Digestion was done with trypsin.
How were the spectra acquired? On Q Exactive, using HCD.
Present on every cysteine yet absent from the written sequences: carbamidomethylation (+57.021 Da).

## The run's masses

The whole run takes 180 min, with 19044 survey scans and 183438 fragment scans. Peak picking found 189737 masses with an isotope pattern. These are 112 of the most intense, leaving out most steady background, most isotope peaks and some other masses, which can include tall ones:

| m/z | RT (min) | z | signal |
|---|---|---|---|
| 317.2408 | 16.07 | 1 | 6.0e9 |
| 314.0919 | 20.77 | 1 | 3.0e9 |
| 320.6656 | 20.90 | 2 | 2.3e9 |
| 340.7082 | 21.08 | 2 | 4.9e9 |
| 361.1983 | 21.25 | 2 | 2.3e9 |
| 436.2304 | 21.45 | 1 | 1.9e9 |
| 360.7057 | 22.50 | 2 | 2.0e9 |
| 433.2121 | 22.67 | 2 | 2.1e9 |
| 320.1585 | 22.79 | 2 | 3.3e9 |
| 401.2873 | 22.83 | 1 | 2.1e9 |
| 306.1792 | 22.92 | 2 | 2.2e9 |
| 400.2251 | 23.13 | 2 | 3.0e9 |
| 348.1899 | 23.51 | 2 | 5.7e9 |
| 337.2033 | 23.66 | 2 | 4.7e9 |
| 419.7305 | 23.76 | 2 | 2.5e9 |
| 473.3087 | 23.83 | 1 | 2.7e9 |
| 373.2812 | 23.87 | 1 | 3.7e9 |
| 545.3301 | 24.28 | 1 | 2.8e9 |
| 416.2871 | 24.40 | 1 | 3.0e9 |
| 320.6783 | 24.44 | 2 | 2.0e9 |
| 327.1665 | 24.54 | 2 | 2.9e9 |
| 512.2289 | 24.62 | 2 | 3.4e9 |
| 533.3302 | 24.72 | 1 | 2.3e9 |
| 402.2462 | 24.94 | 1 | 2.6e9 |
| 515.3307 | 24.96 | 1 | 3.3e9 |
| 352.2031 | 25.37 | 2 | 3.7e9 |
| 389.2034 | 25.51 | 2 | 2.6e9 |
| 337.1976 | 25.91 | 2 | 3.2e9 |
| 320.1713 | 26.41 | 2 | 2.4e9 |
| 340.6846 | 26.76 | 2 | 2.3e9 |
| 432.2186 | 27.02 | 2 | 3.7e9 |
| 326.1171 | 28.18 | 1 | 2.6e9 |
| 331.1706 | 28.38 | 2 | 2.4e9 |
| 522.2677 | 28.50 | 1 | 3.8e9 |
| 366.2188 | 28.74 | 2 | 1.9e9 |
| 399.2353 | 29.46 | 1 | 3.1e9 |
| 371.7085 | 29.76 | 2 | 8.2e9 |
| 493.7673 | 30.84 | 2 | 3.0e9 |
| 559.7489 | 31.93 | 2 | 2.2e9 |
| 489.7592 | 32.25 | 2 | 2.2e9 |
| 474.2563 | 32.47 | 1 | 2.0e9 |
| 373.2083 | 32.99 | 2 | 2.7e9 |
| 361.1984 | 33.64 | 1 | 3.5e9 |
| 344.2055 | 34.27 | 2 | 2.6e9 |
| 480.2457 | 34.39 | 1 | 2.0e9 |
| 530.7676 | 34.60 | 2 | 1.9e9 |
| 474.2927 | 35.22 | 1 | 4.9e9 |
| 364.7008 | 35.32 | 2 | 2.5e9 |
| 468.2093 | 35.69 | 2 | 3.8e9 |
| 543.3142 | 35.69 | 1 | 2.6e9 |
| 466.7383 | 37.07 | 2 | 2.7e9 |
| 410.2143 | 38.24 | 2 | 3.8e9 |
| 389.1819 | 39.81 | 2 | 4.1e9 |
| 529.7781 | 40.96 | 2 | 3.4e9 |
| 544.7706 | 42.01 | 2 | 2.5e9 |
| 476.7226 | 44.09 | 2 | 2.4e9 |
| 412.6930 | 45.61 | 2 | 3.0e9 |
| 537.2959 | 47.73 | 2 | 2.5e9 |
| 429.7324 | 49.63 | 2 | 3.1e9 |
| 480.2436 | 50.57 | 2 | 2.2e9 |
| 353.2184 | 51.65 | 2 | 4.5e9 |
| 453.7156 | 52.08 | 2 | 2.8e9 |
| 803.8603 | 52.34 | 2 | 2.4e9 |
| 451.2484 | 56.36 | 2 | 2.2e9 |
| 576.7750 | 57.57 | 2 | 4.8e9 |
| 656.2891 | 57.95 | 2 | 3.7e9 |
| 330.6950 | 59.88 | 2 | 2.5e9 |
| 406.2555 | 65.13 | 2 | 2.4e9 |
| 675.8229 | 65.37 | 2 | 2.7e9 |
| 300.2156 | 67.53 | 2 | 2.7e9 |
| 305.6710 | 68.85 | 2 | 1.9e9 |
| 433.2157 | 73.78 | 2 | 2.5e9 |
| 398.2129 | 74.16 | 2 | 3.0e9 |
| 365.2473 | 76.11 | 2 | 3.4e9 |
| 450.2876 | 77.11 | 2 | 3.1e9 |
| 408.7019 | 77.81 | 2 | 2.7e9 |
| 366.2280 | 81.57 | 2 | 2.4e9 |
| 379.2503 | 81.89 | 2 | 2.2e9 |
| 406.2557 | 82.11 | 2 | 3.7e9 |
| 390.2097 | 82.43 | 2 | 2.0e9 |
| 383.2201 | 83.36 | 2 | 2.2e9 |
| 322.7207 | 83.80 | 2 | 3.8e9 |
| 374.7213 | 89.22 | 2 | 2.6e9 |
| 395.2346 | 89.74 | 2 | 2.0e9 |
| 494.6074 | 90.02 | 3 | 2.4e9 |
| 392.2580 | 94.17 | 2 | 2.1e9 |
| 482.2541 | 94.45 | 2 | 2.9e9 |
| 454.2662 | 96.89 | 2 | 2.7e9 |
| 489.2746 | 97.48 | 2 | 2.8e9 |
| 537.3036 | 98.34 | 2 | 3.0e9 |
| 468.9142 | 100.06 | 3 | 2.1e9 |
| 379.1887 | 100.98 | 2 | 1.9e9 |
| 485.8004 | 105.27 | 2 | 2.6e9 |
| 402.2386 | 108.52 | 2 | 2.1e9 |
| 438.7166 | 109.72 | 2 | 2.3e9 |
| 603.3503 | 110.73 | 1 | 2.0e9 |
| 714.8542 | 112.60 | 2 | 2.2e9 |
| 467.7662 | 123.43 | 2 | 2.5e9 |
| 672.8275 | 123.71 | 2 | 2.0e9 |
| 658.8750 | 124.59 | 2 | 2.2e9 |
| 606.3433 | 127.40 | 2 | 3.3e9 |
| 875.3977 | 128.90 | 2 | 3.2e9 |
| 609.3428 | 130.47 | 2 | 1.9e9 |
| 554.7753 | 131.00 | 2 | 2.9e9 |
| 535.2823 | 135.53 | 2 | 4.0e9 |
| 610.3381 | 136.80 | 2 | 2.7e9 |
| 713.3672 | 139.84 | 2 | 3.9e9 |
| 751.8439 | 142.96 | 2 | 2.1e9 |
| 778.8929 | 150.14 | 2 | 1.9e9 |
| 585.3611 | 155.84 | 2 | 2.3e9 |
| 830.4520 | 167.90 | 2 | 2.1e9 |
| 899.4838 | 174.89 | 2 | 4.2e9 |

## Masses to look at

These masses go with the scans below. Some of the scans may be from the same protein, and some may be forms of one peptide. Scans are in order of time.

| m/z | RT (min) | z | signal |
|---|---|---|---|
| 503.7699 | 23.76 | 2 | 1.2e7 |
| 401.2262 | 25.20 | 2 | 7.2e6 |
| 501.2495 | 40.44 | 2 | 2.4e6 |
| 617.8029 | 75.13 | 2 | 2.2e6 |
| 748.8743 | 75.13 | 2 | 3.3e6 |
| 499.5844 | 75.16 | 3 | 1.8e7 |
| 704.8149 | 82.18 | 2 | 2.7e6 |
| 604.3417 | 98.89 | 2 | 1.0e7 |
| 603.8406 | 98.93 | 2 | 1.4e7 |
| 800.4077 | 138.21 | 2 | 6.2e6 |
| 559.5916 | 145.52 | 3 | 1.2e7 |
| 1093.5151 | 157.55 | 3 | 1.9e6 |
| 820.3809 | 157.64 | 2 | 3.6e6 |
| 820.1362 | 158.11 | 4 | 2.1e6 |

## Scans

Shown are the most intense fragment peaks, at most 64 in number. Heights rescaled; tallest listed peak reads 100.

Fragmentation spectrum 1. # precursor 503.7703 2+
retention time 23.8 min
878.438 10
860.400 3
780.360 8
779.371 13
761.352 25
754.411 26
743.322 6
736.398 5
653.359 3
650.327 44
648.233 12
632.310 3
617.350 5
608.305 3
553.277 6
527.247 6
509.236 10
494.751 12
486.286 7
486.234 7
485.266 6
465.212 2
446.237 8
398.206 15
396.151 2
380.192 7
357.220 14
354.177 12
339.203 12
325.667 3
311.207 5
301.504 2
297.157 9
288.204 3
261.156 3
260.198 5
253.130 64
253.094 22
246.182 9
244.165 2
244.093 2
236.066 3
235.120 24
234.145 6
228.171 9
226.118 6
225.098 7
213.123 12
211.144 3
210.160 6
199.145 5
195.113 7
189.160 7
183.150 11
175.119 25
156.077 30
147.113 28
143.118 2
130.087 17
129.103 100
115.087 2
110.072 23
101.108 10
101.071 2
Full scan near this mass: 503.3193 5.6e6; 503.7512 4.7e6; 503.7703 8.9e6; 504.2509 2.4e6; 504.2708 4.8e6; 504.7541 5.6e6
Explained peaks:
101.071  Q immonium
101.108  a1
110.072  H immonium
156.077  y1
210.160  b2-H2O
211.144  b2-NH3
228.171  b2
235.120  y2-H2O
253.130  y2
297.157  internal PAQ
325.667  y6^2
339.203  b3-H2O
354.177  y3
398.206  internal PAQT
465.212  y4-NH3
553.277  y5
632.310  y6-H2O
650.327  y6
653.359  b6
736.398  b7-H2O
754.411  b7
761.352  y7-H2O
779.371  y7
878.438  y8
Assignment: KVEPAQTPH
Chance of being right: 99%
Source protein: Ubinuclein 2 (UBN2, A0A8V0YAW5)

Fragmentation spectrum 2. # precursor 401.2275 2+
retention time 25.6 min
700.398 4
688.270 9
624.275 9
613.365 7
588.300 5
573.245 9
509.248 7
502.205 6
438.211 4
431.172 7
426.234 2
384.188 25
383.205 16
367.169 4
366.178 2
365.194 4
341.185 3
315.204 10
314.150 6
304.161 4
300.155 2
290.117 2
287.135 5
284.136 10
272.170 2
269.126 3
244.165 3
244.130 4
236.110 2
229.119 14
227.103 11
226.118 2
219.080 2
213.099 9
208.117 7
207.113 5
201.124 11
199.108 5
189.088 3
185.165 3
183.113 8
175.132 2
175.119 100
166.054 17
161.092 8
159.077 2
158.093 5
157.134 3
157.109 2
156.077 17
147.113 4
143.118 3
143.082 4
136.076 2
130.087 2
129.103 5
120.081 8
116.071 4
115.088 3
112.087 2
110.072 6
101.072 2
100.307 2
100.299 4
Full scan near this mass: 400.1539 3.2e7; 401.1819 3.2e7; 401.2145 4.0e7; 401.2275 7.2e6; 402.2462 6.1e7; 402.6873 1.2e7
Explained peaks:
101.072  Q immonium
129.103  y1-H2O
130.087  y1-NH3
147.113  y1
161.092  a2
189.088  b2
201.124  y2-NH3
315.204  y3
341.185  b4-H2O
426.234  y4-NH3
613.365  y6
700.398  y7
Assignment: TSGLQPAK
Chance of being right: 90%
Source protein: Ubinuclein 2 (UBN2, A0A8V0YAW5)

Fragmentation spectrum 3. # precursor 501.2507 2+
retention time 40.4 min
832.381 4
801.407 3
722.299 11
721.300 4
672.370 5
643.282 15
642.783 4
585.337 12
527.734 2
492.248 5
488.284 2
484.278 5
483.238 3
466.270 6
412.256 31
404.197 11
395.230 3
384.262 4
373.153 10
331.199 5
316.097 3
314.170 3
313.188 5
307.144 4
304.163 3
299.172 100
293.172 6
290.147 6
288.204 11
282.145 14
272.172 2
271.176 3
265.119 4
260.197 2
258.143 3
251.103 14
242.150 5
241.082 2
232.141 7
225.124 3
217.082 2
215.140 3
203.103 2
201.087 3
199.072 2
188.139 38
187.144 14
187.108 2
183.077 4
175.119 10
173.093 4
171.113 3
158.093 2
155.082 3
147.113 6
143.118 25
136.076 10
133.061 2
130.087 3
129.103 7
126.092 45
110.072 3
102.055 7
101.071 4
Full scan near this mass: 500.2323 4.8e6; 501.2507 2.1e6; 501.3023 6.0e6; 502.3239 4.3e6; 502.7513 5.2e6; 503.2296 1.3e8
Explained peaks:
102.055  a1
158.093  y1-NH3
173.093  a2
175.119  y1
183.077  b2-H2O
201.087  b2
293.172  y5^2
304.163  y2
488.284  y4
492.248  precursor-H2O^2
585.337  y5
672.370  y6
801.407  y7
Assignment: EAESPALER
Chance of being right: 80%
Source protein: Ubinuclein 2 (UBN2, A0A8V0YAW5), if the peptide is right

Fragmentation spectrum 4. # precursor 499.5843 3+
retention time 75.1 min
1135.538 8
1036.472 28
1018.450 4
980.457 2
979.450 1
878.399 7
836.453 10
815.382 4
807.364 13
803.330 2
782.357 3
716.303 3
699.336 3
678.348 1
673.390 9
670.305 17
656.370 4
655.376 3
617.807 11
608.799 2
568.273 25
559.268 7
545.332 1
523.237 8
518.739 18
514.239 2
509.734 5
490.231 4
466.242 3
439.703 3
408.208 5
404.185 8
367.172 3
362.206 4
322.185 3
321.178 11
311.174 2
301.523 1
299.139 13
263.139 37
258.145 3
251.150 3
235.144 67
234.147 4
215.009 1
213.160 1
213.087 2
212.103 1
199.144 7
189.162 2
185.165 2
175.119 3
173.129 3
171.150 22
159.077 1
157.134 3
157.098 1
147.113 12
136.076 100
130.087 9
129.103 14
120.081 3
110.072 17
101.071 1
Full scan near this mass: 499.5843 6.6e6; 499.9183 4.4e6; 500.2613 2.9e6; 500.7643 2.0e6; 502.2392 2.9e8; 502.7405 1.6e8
Explained peaks:
110.072  H immonium
120.081  F immonium
129.103  y1-H2O
130.087  y1-NH3
136.076  Y immonium
147.113  y1
157.098  internal VG
159.077  internal GT
171.150  internal VV-CO
199.144  internal VV
234.147  y2
235.144  a2
258.145  internal VGT
263.139  b2
321.178  y3
362.206  b3
367.172  internal GTAH
404.185  y7^2
439.703  y8^2
490.231  y9^2
509.734  y10-H2O^2
518.739  y10^2
523.237  y5
559.268  y11-H2O^2
568.273  y11^2
608.799  y12-H2O^2
617.807  y12^2
670.305  y6
699.336  y13^2
807.364  y7
878.399  y8
979.450  y9
1036.472  y10
1135.538  y11
Assignment: VYVVGTAHFSDSSK
Chance of being right: 99%
Source protein: TraB domain containing (TRABD, A0A1D5NX84)

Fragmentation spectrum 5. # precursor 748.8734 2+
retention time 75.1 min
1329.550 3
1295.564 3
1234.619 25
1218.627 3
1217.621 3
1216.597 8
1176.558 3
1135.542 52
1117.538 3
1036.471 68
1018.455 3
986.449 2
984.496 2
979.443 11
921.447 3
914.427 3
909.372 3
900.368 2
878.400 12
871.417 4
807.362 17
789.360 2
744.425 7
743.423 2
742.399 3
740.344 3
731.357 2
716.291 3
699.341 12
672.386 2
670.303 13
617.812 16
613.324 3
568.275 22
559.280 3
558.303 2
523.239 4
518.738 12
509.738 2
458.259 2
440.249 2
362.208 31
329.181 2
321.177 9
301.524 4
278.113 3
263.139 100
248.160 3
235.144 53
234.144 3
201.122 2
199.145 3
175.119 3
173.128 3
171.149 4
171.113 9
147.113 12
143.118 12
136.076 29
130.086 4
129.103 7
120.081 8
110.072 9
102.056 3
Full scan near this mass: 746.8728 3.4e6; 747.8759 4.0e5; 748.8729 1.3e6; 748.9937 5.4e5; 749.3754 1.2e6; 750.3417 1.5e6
Same neutral mass as scan 4, in a different charge state and at about the same time. Shared peaks include that scan's y8, y9, y10, y10^2, y11, y11^2, y12^2 and y13^2.
Explained peaks:
110.072  H immonium
120.081  F immonium
129.103  y1-H2O
130.086  y1-NH3
136.076  Y immonium
147.113  y1
171.149  internal VV-CO
199.145  internal VV
234.144  y2
235.144  a2
263.139  b2
321.177  y3
329.181  internal VGTA
362.208  b3
509.738  y10-H2O^2
518.738  y10^2
523.239  y5
568.275  y11^2
617.812  y12^2
670.303  y6
699.341  y13^2
789.360  y7-H2O
807.362  y7
878.400  y8
979.443  y9
1018.455  y10-H2O
1036.471  y10
1117.538  y11-H2O
1135.542  y11
1176.558  b11
1216.597  y12-H2O
1234.619  y12
Assignment: VYVVGTAHFSDSSK
Chance of being right: 99%
Source protein: TraB domain containing (TRABD, A0A1D5NX84)

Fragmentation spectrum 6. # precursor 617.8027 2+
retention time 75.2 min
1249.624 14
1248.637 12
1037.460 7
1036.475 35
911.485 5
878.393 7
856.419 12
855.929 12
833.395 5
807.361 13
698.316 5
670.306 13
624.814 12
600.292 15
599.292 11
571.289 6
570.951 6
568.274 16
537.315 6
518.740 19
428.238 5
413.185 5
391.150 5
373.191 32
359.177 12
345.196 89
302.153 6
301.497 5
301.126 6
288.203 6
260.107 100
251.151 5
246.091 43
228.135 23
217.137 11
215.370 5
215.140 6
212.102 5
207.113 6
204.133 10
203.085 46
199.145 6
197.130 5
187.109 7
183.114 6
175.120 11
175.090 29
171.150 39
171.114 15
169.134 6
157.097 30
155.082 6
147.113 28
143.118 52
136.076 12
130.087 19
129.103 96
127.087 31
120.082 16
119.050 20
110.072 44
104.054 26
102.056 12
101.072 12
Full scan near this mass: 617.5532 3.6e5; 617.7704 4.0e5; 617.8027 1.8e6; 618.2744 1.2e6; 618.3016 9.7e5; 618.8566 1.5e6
Compared with scan 4, the neutral mass is about 262.14 Da lighter. The two peak together, so the shorter may have broken off the longer in the ion source. Recurring here: scan 4's y1, y6, y7, y10, y10^2 and y11^2.
Explained peaks:
110.072  H immonium
120.082  F immonium
129.103  y1-H2O
130.087  y1-NH3
147.113  y1
171.150  a2
199.145  b2
518.740  y10^2
568.274  y11^2
670.306  y6
807.361  y7
1036.475  y10
Assignment: VVGTAHFSDSSK
Chance of being right: 90%
Source protein: TraB domain containing (TRABD, A0A1D5NX84)

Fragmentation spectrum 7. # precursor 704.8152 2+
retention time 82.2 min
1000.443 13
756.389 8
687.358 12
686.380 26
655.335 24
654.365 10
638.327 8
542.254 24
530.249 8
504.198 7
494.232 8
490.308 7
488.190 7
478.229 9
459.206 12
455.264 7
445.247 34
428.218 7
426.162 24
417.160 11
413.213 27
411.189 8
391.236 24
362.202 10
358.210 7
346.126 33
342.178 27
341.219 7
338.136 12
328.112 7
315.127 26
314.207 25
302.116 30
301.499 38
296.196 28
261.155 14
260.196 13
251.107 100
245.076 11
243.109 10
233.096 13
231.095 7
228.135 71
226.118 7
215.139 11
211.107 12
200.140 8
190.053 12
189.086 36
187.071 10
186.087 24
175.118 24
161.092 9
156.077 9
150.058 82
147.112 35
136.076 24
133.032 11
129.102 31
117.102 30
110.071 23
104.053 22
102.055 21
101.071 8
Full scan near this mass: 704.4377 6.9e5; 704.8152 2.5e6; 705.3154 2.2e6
Explained peaks:
101.071  Q immonium
102.055  E immonium
104.053  M immonium
150.058  y1
200.140  a2
211.107  b2-NH3
228.135  b2
233.096  y2-H2O
251.107  y2
315.127  internal NAE
328.112  internal TED-H2O
338.136  y3
342.178  b3
346.126  internal TED
413.213  b4
417.160  internal TEDA
459.206  internal LTED
542.254  b5
638.327  b6-NH3
655.335  b6
756.389  b7
1000.443  b9
Assignment: VQNAELTEDASTM
Chance of being right: 99%
Source protein: Complement component 4 binding protein, membrane (C4BPM, A0A8V1A2Q9)

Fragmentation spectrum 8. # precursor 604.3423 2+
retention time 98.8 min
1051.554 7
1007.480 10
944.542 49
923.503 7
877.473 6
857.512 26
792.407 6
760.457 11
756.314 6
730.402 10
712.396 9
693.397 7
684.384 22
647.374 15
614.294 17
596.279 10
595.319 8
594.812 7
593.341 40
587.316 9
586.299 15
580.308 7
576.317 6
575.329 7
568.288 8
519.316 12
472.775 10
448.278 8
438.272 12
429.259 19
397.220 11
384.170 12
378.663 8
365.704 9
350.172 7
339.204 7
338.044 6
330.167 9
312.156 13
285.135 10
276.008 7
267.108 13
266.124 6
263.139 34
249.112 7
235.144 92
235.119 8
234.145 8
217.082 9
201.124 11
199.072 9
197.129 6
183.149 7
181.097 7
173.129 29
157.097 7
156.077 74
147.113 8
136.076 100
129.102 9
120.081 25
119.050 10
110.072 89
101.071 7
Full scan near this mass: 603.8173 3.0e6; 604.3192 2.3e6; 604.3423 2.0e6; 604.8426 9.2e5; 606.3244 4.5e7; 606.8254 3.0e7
Explained peaks:
101.071  Q immonium
129.102  y1-H2O
136.076  Y immonium
147.113  y1
234.145  y2
235.144  a2
263.139  b2
339.204  internal PLQ
350.172  b3
429.259  y8^2
448.278  y4
472.775  y9^2
519.316  y5
647.374  y6
760.457  y7
857.512  y8
944.542  y9
Assignment: YVSPLQATISK at M+1
Chance of being right: 99%
Source protein: Ubinuclein 2 (UBN2, A0A8V0YAW5)

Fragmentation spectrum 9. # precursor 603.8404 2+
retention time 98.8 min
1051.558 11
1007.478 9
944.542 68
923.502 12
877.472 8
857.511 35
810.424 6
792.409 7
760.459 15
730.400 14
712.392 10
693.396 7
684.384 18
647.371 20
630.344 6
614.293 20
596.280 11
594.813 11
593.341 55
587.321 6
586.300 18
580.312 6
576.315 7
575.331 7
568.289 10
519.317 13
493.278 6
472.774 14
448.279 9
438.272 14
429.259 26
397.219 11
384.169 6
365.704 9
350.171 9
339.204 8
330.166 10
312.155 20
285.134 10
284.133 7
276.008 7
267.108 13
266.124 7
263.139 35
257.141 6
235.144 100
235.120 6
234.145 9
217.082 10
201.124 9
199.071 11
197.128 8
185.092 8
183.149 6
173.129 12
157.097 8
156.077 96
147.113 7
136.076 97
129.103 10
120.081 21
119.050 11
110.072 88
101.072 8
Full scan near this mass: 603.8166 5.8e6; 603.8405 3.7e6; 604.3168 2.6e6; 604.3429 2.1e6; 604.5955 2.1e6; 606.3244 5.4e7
Explained peaks:
101.072  Q immonium
129.103  y1-H2O
136.076  Y immonium
147.113  y1
234.145  y2
235.144  a2
263.139  b2
339.204  internal PLQ
350.171  b3
429.259  y8^2
448.279  y4
472.774  y9^2
519.317  y5
630.344  y6-NH3
647.371  y6
760.459  y7
857.511  y8
944.542  y9
Assignment: YVSPLQATISK
Chance of being right: 99%
Source protein: Ubinuclein 2 (UBN2, A0A8V0YAW5)

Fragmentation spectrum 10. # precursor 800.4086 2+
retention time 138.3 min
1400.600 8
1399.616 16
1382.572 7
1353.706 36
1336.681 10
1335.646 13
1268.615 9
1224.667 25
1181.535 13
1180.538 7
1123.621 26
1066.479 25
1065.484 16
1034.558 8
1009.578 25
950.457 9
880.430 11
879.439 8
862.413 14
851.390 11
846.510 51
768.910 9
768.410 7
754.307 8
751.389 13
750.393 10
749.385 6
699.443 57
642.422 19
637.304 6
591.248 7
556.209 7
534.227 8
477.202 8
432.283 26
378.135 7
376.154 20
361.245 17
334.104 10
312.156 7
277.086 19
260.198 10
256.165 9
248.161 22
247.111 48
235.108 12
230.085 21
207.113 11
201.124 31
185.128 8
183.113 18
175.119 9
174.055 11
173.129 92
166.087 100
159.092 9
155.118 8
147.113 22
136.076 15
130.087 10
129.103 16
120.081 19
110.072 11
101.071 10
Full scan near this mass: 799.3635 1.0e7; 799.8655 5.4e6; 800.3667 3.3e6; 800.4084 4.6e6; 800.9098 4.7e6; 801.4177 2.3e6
Explained peaks:
120.081  F immonium
129.103  y1-H2O
130.087  y1-NH3
136.076  Y immonium
147.113  y1
183.113  b2-CH4SO
185.128  internal IA
247.111  b2
248.161  y2
277.086  internal M[+15.9949]E
312.156  b3-CH4SO
361.245  y3
376.154  b3
378.135  internal M[+15.9949]ET
432.283  y4
477.202  b4
591.248  b5
642.422  y6
699.443  y7
754.307  b6
768.410  precursor-CH4SO^2
768.910  precursor-CH4SO^2 M+1
846.510  y8
1009.578  y9
1123.621  y10
1224.667  y11
1335.646  b12-NH3
1336.681  y12-NH3
1353.706  y12
Assignment: VM[+15.9949]ETNYFGPIALTK
Chance of being right: 99%
Source protein: Dehydrogenase/reductase SDR family member 7B (DHRS7B, F1NH35)

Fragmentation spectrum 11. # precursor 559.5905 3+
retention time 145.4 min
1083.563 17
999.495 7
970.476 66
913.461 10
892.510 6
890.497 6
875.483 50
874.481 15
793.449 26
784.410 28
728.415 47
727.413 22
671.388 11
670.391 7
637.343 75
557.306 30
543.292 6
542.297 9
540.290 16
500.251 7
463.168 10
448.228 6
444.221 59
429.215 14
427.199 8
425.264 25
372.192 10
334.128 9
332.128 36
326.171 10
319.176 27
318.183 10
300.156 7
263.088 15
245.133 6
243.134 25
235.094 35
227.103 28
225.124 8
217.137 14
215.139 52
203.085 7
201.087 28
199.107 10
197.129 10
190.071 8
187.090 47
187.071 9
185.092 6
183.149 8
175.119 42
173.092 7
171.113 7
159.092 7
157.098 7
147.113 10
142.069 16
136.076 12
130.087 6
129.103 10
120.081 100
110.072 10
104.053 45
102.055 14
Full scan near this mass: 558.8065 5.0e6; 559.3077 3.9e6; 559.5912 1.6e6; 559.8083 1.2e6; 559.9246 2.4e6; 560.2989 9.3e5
Explained peaks:
102.055  E immonium
104.053  M immonium
110.072  H immonium
120.081  F immonium
171.113  internal IG
173.092  internal AE-CO
175.119  y1
187.071  internal GE
201.087  internal AE
203.085  internal MA
217.137  internal MI-CO
235.094  a2
245.133  internal MI
263.088  b2
300.156  internal IGE
319.176  y5^2
326.171  internal PDL
332.128  internal MAE
334.128  b3
425.264  y3
448.228  y7-H2O^2
463.168  b4
540.290  y4
637.343  y5
784.410  y6
913.461  y7
970.476  y8
1083.563  y9
Assignment: MMAEMIGEFPDLHR
Chance of being right: 99%
Source protein: TraB domain containing (TRABD, A0A1D5NX84)

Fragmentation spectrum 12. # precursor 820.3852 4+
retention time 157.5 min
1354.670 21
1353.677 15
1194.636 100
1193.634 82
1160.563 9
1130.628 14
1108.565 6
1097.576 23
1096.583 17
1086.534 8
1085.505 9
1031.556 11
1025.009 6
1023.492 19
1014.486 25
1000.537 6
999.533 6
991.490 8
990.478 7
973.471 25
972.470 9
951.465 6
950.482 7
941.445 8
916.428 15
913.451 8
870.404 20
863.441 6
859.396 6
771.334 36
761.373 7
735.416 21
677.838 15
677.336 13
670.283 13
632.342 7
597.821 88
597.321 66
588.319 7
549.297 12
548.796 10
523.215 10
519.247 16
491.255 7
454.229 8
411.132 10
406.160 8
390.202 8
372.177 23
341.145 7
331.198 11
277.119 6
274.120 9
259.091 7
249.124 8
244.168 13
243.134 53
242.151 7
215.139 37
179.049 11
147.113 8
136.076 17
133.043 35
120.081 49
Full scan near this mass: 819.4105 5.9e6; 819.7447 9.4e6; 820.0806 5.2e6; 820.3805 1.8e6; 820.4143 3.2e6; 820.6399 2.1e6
Explained peaks:
120.081  F immonium
133.043  C(cam) immonium
147.113  y1
523.215  y4
670.283  y5
771.334  y6
870.404  y7
916.428  b17^2
941.445  y8
990.478  y18-H2O^2
1014.486  b19-H2O^2
1023.492  b19^2
1085.505  y10
Assignment: SCTHPGELQNGVVHVTDLTFGSAVTFSCEK at M+1
Chance of being right: 75%
Alternative assignments: SCTHPGELQN[+0.9840]GVVHVTDLTFGSAVTFSCEK (prob. 15%)
Source protein: Complement component 4 binding protein, membrane (C4BPM, A0A8V1A2Q9)

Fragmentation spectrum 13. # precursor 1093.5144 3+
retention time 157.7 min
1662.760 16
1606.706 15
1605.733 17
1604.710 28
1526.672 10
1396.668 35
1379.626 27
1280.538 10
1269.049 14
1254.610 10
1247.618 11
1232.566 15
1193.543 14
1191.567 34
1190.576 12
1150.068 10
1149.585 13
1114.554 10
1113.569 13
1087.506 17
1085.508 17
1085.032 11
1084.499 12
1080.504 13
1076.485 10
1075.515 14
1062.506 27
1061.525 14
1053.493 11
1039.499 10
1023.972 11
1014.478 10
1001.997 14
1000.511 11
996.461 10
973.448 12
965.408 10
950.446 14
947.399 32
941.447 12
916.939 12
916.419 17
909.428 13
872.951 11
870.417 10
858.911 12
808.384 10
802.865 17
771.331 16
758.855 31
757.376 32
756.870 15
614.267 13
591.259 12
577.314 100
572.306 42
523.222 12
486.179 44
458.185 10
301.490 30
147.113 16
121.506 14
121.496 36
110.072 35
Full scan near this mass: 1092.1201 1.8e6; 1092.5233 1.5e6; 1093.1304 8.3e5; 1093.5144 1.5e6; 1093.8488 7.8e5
Explained peaks:
110.072  H immonium
147.113  y1
458.185  a4
486.179  b4
523.222  y4
591.259  b11^2
758.855  b14^2
771.331  y6
808.384  b15^2
858.911  b16^2
870.417  y7
916.419  b17^2
941.447  y8
1014.478  b19-H2O^2
1085.508  y10
1087.506  precursor-NH3^3
1232.566  y11
1379.626  b13
1396.668  y26^2
1662.760  y15
Assignment: SCTHPGELQNGVVHVTDLTFGSAVTFSCEK at M+1
Chance of being right: 90%
Source protein: Complement component 4 binding protein, membrane (C4BPM, A0A8V1A2Q9)

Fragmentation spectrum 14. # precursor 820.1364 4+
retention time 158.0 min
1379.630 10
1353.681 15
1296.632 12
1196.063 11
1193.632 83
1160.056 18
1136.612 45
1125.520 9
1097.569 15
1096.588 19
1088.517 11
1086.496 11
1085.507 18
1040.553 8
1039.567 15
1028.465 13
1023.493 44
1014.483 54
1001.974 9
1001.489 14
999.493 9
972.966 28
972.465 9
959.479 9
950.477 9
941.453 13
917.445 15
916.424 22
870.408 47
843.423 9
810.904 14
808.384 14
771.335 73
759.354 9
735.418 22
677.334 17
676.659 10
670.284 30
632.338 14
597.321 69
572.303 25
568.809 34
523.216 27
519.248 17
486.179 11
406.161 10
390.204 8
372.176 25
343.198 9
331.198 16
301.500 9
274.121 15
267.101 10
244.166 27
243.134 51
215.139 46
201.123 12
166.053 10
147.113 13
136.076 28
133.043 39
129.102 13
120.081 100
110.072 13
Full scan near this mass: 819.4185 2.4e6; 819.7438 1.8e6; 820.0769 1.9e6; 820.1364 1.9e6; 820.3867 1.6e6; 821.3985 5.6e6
Explained peaks:
110.072  H immonium
120.081  F immonium
129.102  y1-H2O
133.043  C(cam) immonium
147.113  y1
201.123  internal VT
215.139  internal LT
243.134  internal EL
486.179  b4
523.216  y4
670.284  y5
771.335  y6
808.384  b15^2
870.408  y7
916.424  b17^2
941.453  y8
972.966  b18^2
999.493  y18^2
1014.483  b19-H2O^2
1023.493  b19^2
1028.465  y9
1085.507  y10
1088.517  b20-NH3^2
1125.520  b21^2
1160.056  b22-H2O^2
1196.063  b23-NH3^2
1379.630  b13
Assignment: SCTHPGELQNGVVHVTDLTFGSAVTFSCEK
Chance of being right: 99%
Source protein: Complement component 4 binding protein, membrane (C4BPM, A0A8V1A2Q9)

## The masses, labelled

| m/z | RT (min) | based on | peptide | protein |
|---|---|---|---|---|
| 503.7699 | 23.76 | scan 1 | KVEPAQTPH | UBN2 |
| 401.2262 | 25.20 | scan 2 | TSGLQPAK | UBN2 |
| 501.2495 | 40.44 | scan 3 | EAESPALER (uncertain) | UBN2, if the peptide is right |
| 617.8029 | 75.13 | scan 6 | VVGTAHFSDSSK | TRABD |
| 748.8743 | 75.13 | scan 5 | VYVVGTAHFSDSSK | TRABD |
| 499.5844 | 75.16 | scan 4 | VYVVGTAHFSDSSK | TRABD |
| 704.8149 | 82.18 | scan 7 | VQNAELTEDASTM | C4BPM |
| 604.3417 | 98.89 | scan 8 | YVSPLQATISK at M+1 | UBN2 |
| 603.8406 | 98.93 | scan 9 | YVSPLQATISK | UBN2 |
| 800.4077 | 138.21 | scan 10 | VM[+15.9949]ETNYFGPIALTK | DHRS7B |
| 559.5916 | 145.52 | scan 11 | MMAEMIGEFPDLHR | TRABD |
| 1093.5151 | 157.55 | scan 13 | SCTHPGELQNGVVHVTDLTFGSAVTFSCEK at M+1 | C4BPM |
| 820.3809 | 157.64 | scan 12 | SCTHPGELQNGVVHVTDLTFGSAVTFSCEK at M+1 (uncertain) | C4BPM |
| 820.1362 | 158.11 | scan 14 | SCTHPGELQNGVVHVTDLTFGSAVTFSCEK | C4BPM |

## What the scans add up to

- Scans 1, 2, 8 and 9: 3 peptides of Ubinuclein 2 (UBN2, A0A8V0YAW5). These scans cover residues 788-796, 916-926 and 1097-1104 of its 1314 residues. Scan 3 may belong here too.
- Scans 4, 5, 6 and 11: 3 peptides of TraB domain containing (TRABD, A0A1D5NX84). These scans cover residues 84-97 and 249-262 of its 386 residues.
- Scans 7, 12, 13 and 14: 2 peptides of Complement component 4 binding protein, membrane (C4BPM, A0A8V1A2Q9). These scans cover residues 30-42 and 88-117 of its 462 residues.